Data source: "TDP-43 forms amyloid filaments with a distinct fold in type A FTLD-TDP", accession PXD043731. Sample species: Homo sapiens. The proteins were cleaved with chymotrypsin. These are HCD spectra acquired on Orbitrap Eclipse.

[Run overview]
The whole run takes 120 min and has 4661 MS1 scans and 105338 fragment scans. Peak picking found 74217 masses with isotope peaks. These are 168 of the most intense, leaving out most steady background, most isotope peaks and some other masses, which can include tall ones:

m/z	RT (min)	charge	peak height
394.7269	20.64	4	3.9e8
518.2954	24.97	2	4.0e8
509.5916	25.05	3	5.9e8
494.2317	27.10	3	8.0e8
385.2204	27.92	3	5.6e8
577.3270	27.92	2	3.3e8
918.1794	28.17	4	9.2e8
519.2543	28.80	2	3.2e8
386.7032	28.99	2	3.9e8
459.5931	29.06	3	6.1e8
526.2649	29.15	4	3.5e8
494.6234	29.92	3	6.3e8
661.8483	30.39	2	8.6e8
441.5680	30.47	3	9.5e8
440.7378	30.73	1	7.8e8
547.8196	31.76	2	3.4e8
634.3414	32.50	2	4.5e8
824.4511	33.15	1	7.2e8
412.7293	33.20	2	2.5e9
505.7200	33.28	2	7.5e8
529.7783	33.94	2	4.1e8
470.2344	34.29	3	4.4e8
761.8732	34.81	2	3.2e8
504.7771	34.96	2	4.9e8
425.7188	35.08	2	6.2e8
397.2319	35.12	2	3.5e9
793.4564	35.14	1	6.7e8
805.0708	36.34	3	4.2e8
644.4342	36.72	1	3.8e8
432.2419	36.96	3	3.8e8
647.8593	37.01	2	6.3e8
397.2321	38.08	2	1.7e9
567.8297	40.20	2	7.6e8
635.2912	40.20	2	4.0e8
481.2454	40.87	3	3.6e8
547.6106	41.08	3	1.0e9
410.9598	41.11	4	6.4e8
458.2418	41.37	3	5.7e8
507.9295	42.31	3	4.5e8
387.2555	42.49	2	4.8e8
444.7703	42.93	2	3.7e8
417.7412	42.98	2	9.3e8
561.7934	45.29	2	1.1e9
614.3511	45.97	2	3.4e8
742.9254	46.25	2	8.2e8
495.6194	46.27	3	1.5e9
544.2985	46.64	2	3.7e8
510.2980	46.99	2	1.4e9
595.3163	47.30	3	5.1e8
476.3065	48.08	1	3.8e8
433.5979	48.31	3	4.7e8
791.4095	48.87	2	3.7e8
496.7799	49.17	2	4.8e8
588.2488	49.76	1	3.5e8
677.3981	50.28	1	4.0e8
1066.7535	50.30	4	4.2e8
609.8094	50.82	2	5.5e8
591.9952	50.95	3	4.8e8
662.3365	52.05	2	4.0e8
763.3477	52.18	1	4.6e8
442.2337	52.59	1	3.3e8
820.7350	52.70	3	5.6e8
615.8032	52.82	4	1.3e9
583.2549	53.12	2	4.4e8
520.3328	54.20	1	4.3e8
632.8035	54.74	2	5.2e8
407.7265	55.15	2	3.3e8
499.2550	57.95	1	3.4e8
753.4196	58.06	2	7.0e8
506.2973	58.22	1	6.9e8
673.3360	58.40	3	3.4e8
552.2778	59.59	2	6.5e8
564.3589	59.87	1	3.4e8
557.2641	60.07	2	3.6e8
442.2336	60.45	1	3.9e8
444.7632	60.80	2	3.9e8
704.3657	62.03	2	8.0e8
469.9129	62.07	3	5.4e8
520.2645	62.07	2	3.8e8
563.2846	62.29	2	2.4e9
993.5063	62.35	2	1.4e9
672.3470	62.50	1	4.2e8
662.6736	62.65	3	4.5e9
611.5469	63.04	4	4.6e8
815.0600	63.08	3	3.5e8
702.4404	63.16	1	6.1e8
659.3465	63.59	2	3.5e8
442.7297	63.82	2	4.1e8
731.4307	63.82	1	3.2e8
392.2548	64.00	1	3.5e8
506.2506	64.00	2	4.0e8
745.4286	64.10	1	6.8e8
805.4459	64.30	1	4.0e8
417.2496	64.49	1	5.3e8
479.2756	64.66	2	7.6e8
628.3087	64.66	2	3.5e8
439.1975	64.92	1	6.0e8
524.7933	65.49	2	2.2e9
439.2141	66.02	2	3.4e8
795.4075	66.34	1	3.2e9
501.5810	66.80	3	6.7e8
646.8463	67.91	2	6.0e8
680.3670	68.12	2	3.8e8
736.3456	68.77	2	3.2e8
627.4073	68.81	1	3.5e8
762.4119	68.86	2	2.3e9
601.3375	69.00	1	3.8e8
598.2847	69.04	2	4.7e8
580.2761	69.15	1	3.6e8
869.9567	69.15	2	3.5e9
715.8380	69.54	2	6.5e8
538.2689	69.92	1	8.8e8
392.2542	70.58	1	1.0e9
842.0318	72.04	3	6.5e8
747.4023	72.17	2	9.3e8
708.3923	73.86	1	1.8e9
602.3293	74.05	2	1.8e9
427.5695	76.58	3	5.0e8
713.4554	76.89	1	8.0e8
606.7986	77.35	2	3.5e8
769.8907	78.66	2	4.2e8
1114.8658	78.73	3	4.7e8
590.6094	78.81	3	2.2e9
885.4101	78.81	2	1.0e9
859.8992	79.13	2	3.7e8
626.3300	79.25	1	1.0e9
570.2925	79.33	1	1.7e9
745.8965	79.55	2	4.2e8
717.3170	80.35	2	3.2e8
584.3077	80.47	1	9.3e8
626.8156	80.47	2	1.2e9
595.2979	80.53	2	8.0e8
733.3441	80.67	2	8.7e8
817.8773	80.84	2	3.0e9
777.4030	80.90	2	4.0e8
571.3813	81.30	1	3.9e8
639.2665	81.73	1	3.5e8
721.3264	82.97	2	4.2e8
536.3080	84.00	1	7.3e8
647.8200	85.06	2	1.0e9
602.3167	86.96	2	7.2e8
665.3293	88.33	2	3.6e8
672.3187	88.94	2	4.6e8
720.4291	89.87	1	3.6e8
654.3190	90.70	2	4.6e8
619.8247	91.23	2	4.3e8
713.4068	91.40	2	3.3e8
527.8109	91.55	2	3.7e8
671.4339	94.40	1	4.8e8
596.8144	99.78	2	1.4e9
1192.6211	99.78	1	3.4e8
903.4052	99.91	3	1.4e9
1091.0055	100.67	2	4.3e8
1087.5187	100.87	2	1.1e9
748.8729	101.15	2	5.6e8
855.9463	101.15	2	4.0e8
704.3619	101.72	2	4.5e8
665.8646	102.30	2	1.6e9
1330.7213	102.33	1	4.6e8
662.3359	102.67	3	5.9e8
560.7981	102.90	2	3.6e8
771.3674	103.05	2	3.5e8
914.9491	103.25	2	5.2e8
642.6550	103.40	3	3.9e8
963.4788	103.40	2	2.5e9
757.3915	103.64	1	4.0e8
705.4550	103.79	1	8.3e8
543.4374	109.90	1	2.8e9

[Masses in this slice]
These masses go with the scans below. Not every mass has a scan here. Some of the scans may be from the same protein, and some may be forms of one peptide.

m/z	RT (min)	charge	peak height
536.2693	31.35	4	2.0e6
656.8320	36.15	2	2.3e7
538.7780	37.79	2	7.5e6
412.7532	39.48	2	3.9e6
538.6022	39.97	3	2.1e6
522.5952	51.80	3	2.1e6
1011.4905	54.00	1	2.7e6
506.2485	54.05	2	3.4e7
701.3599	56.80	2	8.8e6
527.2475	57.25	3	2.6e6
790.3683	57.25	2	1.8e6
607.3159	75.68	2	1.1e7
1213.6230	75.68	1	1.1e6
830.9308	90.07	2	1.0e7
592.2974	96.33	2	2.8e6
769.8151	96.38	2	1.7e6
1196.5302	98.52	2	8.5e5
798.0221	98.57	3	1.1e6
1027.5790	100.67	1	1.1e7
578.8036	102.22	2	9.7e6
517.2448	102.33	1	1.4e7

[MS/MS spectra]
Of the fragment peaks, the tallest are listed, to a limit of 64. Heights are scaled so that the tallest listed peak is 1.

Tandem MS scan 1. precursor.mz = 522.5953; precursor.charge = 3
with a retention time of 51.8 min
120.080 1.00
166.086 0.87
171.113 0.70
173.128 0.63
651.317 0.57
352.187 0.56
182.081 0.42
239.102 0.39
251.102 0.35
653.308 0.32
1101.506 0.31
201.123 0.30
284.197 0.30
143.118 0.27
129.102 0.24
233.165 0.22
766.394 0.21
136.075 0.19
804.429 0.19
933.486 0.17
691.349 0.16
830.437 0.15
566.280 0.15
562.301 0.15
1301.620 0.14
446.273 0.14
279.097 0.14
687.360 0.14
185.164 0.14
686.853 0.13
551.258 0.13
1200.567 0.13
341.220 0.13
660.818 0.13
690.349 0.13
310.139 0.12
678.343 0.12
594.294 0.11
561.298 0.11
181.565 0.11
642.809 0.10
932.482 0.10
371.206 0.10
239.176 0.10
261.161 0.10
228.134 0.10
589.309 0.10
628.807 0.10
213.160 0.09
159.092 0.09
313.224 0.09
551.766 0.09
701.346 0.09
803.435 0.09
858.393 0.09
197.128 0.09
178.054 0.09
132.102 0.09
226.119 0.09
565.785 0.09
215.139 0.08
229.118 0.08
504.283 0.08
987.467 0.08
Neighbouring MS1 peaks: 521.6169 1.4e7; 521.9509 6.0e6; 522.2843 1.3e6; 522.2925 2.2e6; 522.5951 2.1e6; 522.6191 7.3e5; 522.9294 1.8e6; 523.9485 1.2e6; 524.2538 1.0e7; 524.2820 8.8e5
Candidate sequences:
- TVDKSRWQEGNVF - good, 90%
From: Immunoglobulin heavy constant gamma 4 (IGHG4, P01861)
Ion assignments: imm(F) = 120.08, y1 = 166.09, a2 = 173.13, b11++ = 651.32, b2 = 201.12, b11 = 1301.62, b10++ = 594.29, b11-NH3++ = 642.81, imm(W) = 159.09, b9++ = 565.79

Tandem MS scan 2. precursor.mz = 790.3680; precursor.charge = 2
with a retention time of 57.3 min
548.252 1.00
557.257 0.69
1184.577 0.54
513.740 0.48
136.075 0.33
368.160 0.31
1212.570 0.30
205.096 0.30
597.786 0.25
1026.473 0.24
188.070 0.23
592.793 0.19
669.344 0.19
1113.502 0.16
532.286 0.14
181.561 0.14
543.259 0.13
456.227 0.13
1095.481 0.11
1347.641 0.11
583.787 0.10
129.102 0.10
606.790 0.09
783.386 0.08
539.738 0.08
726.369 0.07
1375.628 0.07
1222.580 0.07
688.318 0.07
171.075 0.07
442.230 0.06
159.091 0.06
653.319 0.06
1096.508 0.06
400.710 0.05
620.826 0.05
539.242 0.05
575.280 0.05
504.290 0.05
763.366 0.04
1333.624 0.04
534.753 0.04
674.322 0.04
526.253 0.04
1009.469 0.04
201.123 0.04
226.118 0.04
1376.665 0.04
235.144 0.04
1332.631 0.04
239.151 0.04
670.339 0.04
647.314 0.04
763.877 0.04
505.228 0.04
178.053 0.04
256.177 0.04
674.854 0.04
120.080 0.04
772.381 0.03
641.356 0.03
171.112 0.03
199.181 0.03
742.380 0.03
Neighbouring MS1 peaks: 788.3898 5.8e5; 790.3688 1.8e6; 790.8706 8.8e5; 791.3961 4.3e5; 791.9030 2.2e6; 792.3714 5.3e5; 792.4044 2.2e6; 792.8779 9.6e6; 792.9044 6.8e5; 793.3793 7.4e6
Candidate sequences:
- VRFEHGGQDSVYW - firm, 99%
From: F-box only protein 2 (FBXO2, Q9UK22)
Ion assignments: b10-H2O++ = 548.25, b10++ = 557.26, a11 = 1184.58, b9++ = 513.74, imm(Y) = 136.08, y2 = 368.16, b11 = 1212.57, y1 = 205.10, b11-H2O++ = 597.79, b9 = 1026.47, b5 = 669.34, b10 = 1113.50, b4 = 532.29, b8++ = 456.23, a12 = 1347.64, b11++ = 606.79, b7 = 783.39, b6 = 726.37, b12 = 1375.63, b12++ = 688.32, imm(W) = 159.09, a4 = 504.29, b2-NH3 = 239.15, b9-NH3++ = 505.23, b2 = 256.18, imm(F) = 120.08

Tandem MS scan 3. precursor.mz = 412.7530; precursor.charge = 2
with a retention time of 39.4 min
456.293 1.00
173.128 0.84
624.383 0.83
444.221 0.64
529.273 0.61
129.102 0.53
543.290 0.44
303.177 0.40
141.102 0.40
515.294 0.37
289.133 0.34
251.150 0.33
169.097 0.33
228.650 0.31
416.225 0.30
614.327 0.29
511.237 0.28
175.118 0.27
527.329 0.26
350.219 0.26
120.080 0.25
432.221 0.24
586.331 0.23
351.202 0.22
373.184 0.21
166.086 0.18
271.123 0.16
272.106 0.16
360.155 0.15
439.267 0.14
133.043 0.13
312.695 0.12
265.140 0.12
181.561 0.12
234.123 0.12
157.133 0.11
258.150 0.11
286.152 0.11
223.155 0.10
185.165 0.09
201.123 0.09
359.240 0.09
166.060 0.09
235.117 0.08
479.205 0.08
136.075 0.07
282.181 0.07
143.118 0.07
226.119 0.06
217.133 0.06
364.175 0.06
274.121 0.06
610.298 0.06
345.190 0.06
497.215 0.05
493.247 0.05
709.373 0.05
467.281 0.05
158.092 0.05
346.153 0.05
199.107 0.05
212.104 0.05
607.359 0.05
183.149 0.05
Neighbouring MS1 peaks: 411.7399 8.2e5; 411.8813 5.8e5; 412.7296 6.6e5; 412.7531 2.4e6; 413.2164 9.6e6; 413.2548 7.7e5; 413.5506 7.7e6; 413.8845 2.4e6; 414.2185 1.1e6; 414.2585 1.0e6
Candidate sequences:
- SLPAPAIR - firm, 98%
From: Phospholipid phosphatase 3 (PLPP3, O14495)
Ion assignments: y4 = 456.29, a2 = 173.13, y6 = 624.38, y4++ = 228.65, y1 = 175.12, y5 = 527.33, b4-H2O = 351.20, y4-NH3 = 439.27, y6++ = 312.70, b2 = 201.12, y3 = 359.24, internal LPA = 282.18, y1-NH3 = 158.09, y6-NH3 = 607.36

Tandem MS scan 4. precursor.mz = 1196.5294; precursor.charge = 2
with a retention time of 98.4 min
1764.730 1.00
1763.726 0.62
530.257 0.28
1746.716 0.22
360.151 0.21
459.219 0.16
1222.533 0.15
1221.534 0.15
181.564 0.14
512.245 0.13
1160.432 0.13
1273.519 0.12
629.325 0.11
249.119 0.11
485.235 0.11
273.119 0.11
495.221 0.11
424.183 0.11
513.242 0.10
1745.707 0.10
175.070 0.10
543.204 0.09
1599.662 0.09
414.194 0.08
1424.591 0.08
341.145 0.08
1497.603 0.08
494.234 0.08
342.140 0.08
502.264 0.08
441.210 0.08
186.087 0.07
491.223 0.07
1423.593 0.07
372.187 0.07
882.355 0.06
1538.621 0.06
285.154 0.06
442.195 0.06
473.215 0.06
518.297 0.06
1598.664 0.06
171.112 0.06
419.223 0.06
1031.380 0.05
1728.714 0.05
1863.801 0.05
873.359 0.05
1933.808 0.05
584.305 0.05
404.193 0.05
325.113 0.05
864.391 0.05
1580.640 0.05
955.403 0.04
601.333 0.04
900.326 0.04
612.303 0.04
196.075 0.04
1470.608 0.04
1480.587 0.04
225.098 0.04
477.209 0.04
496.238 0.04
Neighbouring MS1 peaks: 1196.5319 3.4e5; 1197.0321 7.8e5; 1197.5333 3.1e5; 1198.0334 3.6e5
Candidate sequences:
- SSGQVAVPQDSDGGGWMEISHTF - firm, 99%
From: F-box only protein 2 (FBXO2, Q9UK22)
Ion assignments: y16 M+1 = 1764.73, y16 = 1763.73, b6 = 530.26, y16-NH3 = 1746.72, b4 = 360.15, b5 = 459.22, y11 M+1 = 1222.53, y11 = 1221.53, b6-H2O = 512.25, b7 = 629.33, internal SGQ = 273.12, y16-H2O = 1745.71, b2 = 175.07, internal PQDSD = 543.20, y13 M+1 = 1424.59, internal PQD = 341.15, b4-H2O = 342.14, a6 = 502.26, b5-H2O = 441.21, internal GQ = 186.09, y4 = 491.22, y13 = 1423.59, internal SGQV = 372.19, y14 = 1538.62, internal GQV = 285.15, b5-NH3 = 442.20, y4-H2O = 473.22, internal VA = 171.11, y16-H2O++ = 873.36, y3 = 404.19, y7 = 864.39, a7 = 601.33, b7-NH3 = 612.30, internal SH = 225.10

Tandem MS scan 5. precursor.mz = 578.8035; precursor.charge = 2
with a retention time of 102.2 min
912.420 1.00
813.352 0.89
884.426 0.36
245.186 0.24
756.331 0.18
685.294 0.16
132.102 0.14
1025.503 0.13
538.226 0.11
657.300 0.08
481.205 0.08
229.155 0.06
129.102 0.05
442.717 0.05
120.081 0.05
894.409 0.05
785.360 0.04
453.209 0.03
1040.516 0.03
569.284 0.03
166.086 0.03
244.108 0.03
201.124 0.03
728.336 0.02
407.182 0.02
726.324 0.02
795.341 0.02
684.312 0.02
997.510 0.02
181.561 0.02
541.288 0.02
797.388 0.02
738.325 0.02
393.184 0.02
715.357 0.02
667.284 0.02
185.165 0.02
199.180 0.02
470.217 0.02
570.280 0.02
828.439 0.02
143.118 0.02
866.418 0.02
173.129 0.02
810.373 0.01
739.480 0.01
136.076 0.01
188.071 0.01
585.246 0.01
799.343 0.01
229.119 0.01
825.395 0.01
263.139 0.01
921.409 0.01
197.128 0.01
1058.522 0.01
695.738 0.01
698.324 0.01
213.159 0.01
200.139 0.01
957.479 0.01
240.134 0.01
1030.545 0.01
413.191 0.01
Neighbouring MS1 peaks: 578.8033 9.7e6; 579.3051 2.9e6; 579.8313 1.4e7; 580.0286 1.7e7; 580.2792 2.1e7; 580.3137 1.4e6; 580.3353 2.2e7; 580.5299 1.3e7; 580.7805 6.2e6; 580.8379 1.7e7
Candidate sequences:
- DLDHGFAGVIL - firm, 98%
From: F-actin-capping protein subunit beta (CAPZB, P47756)
Ion assignments: b9 = 912.42, b8 = 813.35, a9 = 884.43, y2 = 245.19, b7 = 756.33, b6 = 685.29, y1 = 132.10, b10 = 1025.50, b5 = 538.23, a6 = 657.30, b4 = 481.21, imm(F) = 120.08, b9-H2O = 894.41, a8 = 785.36, a4 = 453.21, a2 = 201.12, a7 = 728.34, b8++ = 407.18, b8-H2O = 795.34, a10 = 997.51, b7-H2O = 738.33, b6-H2O = 667.28, internal VI-CO = 185.17, b2 = 229.12, internal VI = 213.16, internal HGFA = 413.19

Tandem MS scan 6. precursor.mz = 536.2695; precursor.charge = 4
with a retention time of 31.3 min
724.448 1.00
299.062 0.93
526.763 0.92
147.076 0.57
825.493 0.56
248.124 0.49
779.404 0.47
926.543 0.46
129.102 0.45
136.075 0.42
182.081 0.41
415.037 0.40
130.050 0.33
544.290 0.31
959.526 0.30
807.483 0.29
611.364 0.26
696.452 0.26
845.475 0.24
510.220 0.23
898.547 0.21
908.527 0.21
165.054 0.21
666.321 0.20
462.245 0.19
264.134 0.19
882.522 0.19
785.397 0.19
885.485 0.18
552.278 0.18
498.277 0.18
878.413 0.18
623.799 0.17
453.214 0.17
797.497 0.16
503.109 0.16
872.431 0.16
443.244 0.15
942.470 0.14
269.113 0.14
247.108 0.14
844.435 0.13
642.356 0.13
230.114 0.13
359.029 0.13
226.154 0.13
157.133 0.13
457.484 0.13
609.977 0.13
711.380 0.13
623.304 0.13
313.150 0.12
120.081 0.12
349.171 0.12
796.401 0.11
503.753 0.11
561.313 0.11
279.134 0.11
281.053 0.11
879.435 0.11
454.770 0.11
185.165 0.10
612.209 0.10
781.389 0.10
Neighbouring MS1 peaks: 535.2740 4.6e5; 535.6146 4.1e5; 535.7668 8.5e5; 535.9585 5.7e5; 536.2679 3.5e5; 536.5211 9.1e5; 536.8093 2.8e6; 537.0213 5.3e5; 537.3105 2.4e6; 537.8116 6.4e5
Candidate sequences:
- DSIHVVEVQEKSSGRTAHY - good, 90%
From: F-actin-capping protein subunit beta (CAPZB, P47756)
Ion assignments: imm(Y) = 136.08, y1 = 182.08, b5 = 552.28, y8 = 878.41, y11-NH3++ = 623.80, b4 = 453.21, y16++++ = 457.48, y11-H2O++ = 623.30, y9++ = 503.75

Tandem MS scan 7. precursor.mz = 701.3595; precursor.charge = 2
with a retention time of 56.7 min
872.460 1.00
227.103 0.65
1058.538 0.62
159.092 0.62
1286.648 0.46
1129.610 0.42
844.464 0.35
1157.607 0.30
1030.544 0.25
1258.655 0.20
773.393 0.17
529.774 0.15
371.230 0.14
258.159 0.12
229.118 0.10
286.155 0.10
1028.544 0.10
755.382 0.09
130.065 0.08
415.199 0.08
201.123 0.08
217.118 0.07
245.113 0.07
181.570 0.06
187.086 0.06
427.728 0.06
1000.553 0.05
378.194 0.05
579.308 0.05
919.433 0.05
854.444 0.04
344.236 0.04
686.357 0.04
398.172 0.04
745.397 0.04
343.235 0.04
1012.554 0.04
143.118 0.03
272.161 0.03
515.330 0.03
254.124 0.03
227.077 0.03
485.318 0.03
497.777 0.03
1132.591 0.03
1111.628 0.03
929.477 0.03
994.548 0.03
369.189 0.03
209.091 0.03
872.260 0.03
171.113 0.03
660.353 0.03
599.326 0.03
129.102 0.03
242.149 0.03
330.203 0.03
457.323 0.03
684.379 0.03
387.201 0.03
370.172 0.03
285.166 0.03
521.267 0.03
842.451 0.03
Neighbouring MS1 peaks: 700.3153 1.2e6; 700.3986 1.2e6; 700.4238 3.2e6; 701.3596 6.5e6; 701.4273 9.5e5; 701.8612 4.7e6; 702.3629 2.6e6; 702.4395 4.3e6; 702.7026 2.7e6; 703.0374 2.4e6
Candidate sequences:
- GARVTNSSVWVEP - firm, 99%
From: F-box only protein 2 (FBXO2, Q9UK22)
Ion assignments: b9 = 872.46, y2-H2O = 227.10, b10 = 1058.54, imm(W) = 159.09, b12 = 1286.65, a11 = 1129.61, a9 = 844.46, b11 = 1157.61, a10 = 1030.54, a12 = 1258.66, b8 = 773.39, b10++ = 529.77, internal VW-CO = 258.16, internal VE = 229.12, internal VW = 286.16, b8-H2O = 755.38, internal WVE = 415.20, internal VT = 201.12, y2 = 245.11, b9-H2O++ = 427.73, b8-H2O++ = 378.19, b11++ = 579.31, b9-H2O = 854.44, b7 = 686.36, a8 = 745.40, b6 = 599.33, b8++ = 387.20, b3 = 285.17

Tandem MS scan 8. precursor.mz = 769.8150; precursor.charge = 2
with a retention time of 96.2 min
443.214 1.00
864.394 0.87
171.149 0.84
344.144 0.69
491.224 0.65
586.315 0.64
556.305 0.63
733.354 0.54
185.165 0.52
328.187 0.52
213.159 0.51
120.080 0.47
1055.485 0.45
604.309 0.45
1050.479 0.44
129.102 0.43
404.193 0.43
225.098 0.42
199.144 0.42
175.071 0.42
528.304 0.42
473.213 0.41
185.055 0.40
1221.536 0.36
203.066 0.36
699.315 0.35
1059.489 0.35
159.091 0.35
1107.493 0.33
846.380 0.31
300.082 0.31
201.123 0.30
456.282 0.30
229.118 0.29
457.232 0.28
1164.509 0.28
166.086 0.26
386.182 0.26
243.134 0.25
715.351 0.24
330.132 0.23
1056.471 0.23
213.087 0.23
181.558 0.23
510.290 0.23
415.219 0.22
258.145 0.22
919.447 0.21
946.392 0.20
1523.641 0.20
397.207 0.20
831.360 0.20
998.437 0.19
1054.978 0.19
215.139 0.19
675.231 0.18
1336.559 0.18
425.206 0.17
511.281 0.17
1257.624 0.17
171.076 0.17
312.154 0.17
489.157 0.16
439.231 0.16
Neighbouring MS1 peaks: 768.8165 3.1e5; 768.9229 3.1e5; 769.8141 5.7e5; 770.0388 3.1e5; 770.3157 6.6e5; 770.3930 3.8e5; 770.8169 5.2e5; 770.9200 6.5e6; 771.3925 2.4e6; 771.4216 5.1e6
Against scan 4, this peptide measures about 853.43 Da lighter. Shared peaks include scan 4's y3, y4, y7 and y11.
Candidate sequences:
- DSDGGGWMEISHTF - firm, 99%
From: F-box only protein 2 (FBXO2, Q9UK22)
Ion assignments: y7 = 864.39, y4 = 491.22, y6 = 733.35, imm(F) = 120.08, y5 = 604.31, y8 = 1050.48, y3 = 404.19, a2 = 175.07, y4-H2O = 473.21, b2-H2O = 185.06, y11 = 1221.54, b2 = 203.07, imm(W) = 159.09, y9 = 1107.49, y7-H2O = 846.38, b3-H2O = 300.08, y10 = 1164.51, y1 = 166.09, y3-H2O = 386.18, y6-H2O = 715.35, b7 = 675.23, y12 = 1336.56, b6 = 489.16, internal ISHT = 439.23

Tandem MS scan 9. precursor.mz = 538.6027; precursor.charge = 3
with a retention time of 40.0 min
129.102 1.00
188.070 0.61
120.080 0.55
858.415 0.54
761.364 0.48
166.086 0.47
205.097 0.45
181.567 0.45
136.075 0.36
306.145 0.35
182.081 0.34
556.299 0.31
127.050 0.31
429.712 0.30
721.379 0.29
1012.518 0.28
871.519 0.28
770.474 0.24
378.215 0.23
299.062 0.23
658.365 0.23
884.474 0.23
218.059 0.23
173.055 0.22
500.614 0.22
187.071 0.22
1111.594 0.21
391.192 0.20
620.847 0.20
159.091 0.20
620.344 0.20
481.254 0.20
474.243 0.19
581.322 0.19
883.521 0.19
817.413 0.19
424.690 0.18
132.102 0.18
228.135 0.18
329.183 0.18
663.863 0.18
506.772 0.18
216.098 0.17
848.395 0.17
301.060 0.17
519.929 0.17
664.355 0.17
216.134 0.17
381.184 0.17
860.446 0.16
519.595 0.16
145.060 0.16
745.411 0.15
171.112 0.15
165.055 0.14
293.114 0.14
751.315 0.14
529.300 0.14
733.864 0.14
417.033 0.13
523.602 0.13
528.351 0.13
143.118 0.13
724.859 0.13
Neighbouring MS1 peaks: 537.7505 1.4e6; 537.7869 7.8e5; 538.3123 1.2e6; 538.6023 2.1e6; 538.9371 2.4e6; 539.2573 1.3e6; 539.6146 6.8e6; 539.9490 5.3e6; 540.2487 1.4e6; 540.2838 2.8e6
Candidate sequences:
- GDDSKVQEARKSFF - firm, 99%
From: Phospholipid phosphatase 3 (PLPP3, O14495)
Ion assignments: imm(F) = 120.08, y1 = 166.09, y9++ = 556.30, y12++ = 721.38, y8 = 1012.52, y6++ = 378.22, y7 = 884.47, b2 = 173.06, y9 = 1111.59, y10++ M+1 = 620.85, y10++ = 620.34, y12+++ = 481.25, y11++ = 663.86, y8++ = 506.77, y13+++ M+1 = 519.93, y13+++ = 519.60, a2 = 145.06, b13++ = 724.86

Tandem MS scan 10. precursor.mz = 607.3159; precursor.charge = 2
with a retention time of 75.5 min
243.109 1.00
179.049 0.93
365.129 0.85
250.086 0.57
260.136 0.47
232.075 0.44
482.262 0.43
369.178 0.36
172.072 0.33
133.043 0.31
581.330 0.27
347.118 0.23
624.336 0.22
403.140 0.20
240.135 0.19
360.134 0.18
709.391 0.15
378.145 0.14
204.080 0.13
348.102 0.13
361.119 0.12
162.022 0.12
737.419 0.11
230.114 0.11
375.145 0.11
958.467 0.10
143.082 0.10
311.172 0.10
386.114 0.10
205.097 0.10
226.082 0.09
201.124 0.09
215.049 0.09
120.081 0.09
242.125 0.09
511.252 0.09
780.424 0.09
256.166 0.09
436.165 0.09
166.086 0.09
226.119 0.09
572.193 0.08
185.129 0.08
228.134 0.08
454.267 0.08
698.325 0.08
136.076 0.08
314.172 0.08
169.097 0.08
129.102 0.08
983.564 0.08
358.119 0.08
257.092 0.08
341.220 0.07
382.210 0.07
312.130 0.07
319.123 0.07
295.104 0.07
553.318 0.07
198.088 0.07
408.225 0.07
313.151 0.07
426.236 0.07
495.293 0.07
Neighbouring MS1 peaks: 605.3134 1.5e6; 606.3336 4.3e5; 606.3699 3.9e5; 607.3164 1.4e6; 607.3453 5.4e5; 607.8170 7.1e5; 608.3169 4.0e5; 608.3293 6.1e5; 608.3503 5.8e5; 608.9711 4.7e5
Candidate sequences:
- AALPAAELVQAC(cam) - firm, 99%
From: F-box only protein 2 (FBXO2, Q9UK22)
Ion assignments: y1 = 179.05, y2 = 250.09, y2-H2O = 232.08, internal PAAEL = 482.26, internal PAAE = 369.18, imm(C(cam)) = 133.04, internal PAAELV = 581.33, b7 = 624.34, internal PAA = 240.14, y3-H2O = 360.13, y3 = 378.15, y3-NH3 = 361.12, b8 = 737.42, y9 = 958.47, b2 = 143.08, b3 = 256.17, internal AEL = 314.17, internal LVQ = 341.22, b6 = 495.29

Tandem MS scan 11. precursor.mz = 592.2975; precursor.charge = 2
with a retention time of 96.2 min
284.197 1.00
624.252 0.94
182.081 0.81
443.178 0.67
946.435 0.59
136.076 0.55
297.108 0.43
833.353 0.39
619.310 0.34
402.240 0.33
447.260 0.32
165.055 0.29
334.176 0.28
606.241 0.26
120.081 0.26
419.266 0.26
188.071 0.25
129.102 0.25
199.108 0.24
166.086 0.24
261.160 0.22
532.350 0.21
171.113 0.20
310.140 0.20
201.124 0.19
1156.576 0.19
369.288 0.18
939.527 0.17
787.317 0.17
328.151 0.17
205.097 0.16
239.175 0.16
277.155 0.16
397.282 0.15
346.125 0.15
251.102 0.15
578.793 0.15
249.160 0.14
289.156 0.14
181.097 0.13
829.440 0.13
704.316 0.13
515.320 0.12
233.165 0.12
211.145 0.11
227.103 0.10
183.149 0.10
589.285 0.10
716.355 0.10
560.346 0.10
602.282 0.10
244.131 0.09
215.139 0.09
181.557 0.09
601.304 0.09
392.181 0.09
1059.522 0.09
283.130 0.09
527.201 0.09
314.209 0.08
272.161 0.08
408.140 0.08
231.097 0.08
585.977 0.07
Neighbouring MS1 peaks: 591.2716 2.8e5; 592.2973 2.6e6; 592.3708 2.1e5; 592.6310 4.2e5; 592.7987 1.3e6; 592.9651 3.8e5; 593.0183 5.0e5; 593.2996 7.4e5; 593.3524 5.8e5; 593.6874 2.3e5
Candidate sequences:
- LGLLYPTEDY - firm, 99%
From: Trafficking protein particle complex subunit 2-like protein (TRAPPC2L, Q9UL33)
Ion assignments: b3 = 284.20, y5 = 624.25, y1 = 182.08, internal PTED = 443.18, imm(Y) = 136.08, y2 = 297.11, internal GLLY = 447.26, y5-H2O = 606.24, a5 = 532.35, b2 = 171.11, internal PTE-H2O = 310.14, a4 = 369.29, y6 = 787.32, internal PTE = 328.15, b4 = 397.28, internal TED = 346.13, b5 = 560.35, y4 = 527.20, y3-H2O = 408.14

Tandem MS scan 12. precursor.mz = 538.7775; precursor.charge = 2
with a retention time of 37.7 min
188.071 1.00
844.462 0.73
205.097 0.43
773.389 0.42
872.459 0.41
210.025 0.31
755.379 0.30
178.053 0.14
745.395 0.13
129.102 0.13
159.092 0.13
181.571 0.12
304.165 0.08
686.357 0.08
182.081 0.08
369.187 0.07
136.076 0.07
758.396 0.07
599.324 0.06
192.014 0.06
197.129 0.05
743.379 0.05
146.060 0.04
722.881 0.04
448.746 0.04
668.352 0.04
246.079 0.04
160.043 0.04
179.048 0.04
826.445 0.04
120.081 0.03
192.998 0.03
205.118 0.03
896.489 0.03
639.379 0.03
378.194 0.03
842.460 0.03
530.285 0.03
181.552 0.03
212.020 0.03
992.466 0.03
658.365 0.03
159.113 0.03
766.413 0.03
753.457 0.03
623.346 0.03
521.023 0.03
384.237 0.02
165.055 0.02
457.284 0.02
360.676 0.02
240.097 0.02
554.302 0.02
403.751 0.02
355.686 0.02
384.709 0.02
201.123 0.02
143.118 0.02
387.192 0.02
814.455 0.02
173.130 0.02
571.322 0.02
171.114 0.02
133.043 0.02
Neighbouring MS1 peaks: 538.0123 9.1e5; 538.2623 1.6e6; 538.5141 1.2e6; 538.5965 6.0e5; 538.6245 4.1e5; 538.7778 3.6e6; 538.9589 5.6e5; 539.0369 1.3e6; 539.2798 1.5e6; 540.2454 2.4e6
Against scan 7, the neutral mass is about 325.16 Da lighter. Recurring here: that scan's b6, b7, b8 and b9.
Candidate sequences:
- GARVTNSSVW - firm, 99%
From: F-box only protein 2 (FBXO2, Q9UK22)
Ion assignments: a9 = 844.46, y1 = 205.10, b8 = 773.39, b9 = 872.46, b8-H2O = 755.38, a8 = 745.40, imm(W) = 159.09, y2 = 304.17, b7 = 686.36, b6 = 599.32, b7-H2O = 668.35, b8-H2O++ = 378.19, a7 = 658.37, b4 = 384.24

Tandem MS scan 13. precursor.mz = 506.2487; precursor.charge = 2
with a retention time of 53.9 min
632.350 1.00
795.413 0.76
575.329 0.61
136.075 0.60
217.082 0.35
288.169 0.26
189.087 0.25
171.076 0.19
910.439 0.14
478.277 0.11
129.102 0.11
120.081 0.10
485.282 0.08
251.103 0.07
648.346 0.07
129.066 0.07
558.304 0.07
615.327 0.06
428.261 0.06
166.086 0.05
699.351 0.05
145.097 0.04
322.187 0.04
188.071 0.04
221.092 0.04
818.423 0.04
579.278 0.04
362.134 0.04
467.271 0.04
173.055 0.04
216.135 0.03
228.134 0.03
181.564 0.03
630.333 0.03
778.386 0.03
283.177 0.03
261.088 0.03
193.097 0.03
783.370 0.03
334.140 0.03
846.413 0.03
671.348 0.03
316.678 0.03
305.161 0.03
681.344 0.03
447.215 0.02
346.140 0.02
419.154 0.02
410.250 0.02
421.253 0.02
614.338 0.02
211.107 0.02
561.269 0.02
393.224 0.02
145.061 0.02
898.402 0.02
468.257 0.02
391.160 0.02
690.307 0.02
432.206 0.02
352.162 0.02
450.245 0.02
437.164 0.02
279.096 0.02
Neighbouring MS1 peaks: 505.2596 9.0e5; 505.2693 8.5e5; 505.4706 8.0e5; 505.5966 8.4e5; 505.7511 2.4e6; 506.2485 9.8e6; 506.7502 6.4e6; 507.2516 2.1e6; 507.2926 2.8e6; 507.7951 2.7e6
Candidate sequences:
- TDYGPGVRF - firm, 99%
From: F-box only protein 2 (FBXO2, Q9UK22)
Ion assignments: y6 = 632.35, y7 = 795.41, y5 = 575.33, imm(Y) = 136.08, b2 = 217.08, y5++ = 288.17, a2 = 189.09, y8 = 910.44, y4 = 478.28, imm(F) = 120.08, internal DY-CO = 251.10, y5-NH3 = 558.30, y6-NH3 = 615.33, y1 = 166.09, y2 = 322.19, internal YG = 221.09, b3-H2O = 362.13, y7-NH3 = 778.39, internal YG-CO = 193.10, b8 = 846.41, y6++ = 316.68, y2-NH3 = 305.16, y8-NH3++ = 447.22, b4-H2O = 419.15, internal PGVR = 410.25, y3 = 421.25, b7 = 690.31, b4 = 437.16, internal DY = 279.10

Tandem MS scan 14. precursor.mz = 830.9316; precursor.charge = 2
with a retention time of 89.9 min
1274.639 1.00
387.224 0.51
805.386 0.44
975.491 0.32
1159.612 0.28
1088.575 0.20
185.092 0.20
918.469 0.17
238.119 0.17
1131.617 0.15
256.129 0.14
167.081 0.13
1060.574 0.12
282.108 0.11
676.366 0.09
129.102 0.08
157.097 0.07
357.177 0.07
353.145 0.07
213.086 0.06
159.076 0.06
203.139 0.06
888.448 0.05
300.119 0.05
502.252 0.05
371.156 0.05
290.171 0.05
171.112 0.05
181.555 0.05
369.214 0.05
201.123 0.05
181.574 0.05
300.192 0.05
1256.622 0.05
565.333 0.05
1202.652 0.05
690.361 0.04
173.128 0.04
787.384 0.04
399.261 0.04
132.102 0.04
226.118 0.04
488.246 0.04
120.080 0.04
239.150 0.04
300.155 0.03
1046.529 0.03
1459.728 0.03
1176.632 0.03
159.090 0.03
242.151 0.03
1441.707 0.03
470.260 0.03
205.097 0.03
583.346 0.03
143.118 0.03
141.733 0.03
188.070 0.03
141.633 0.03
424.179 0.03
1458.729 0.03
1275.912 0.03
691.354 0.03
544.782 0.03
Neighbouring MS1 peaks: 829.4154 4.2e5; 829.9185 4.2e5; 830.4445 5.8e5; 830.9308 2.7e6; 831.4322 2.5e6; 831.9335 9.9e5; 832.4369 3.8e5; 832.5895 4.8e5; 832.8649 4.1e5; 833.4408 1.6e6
Candidate sequences:
- VRFASEDIGLADPSAL - firm, 99%
From: ATPase WRNIP1 (WRNIP1, Q96S55)
Ion assignments: b12 = 1274.64, y4 = 387.22, b7 = 805.39, b9 = 975.49, b11 = 1159.61, b10 = 1088.58, internal PS = 185.09, b8 = 918.47, internal PSA-H2O = 238.12, a11 = 1131.62, internal PSA = 256.13, internal PS-H2O = 167.08, a10 = 1060.57, internal DPS-H2O = 282.11, internal PS-CO = 157.10, internal GLAD = 357.18, internal DP = 213.09, internal AS = 159.08, y2 = 203.14, internal DPS = 300.12, y5 = 502.25, internal ADPS = 371.16, y3 = 290.17, internal IG = 171.11, y4-H2O = 369.21, b12-H2O = 1256.62, b6 = 690.36, y1 = 132.10, b9++ = 488.25, imm(F) = 120.08, b2-NH3 = 239.15, internal LAD = 300.16, b14 M+1 = 1459.73, internal GLA = 242.15, b14-NH3 = 1441.71, internal IG-CO = 143.12, b14 = 1458.73

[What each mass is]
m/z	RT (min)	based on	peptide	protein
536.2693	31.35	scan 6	DSIHVVEVQEKSSGRTAHY	CAPZB
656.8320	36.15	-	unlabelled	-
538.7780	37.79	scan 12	GARVTNSSVW	FBXO2
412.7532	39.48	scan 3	SLPAPAIR	PLPP3
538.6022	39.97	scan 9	GDDSKVQEARKSFF	PLPP3
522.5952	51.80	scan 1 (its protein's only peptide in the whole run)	TVDKSRWQEGNVF	IGHG4 (rests on one peptide)
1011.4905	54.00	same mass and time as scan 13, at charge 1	TDYGPGVRF	FBXO2
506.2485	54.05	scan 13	TDYGPGVRF	FBXO2
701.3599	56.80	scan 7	GARVTNSSVWVEP	FBXO2
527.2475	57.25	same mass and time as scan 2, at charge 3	VRFEHGGQDSVYW	FBXO2
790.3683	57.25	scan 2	VRFEHGGQDSVYW	FBXO2
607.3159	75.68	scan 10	AALPAAELVQAC(cam)	FBXO2
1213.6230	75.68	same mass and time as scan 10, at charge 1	AALPAAELVQAC(cam)	FBXO2
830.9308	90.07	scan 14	VRFASEDIGLADPSAL	WRNIP1
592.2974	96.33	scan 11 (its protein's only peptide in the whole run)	LGLLYPTEDY	TRAPPC2L (rests on one peptide)
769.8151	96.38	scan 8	DSDGGGWMEISHTF	FBXO2
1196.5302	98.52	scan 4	SSGQVAVPQDSDGGGWMEISHTF	FBXO2
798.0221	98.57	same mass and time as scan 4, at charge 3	SSGQVAVPQDSDGGGWMEISHTF	FBXO2
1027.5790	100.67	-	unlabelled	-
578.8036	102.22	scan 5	DLDHGFAGVIL	CAPZB
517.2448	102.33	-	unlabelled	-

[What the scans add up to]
- Scans 2, 4, 7, 8, 10, 12 and 13: 7 peptides of F-box only protein 2 (FBXO2, Q9UK22). These scans cover residues 60-71, 235-279 and 284-296 of its 296 residues.
- Scans 3 and 9: 2 peptides of Phospholipid phosphatase 3 (PLPP3, O14495). These scans cover residues 183-196 and 285-292 of its 311 residues.
- Scans 5 and 6: 2 peptides of F-actin-capping protein subunit beta (CAPZB, P47756). These scans cover residues 123-133 and 149-167 of its 272 residues.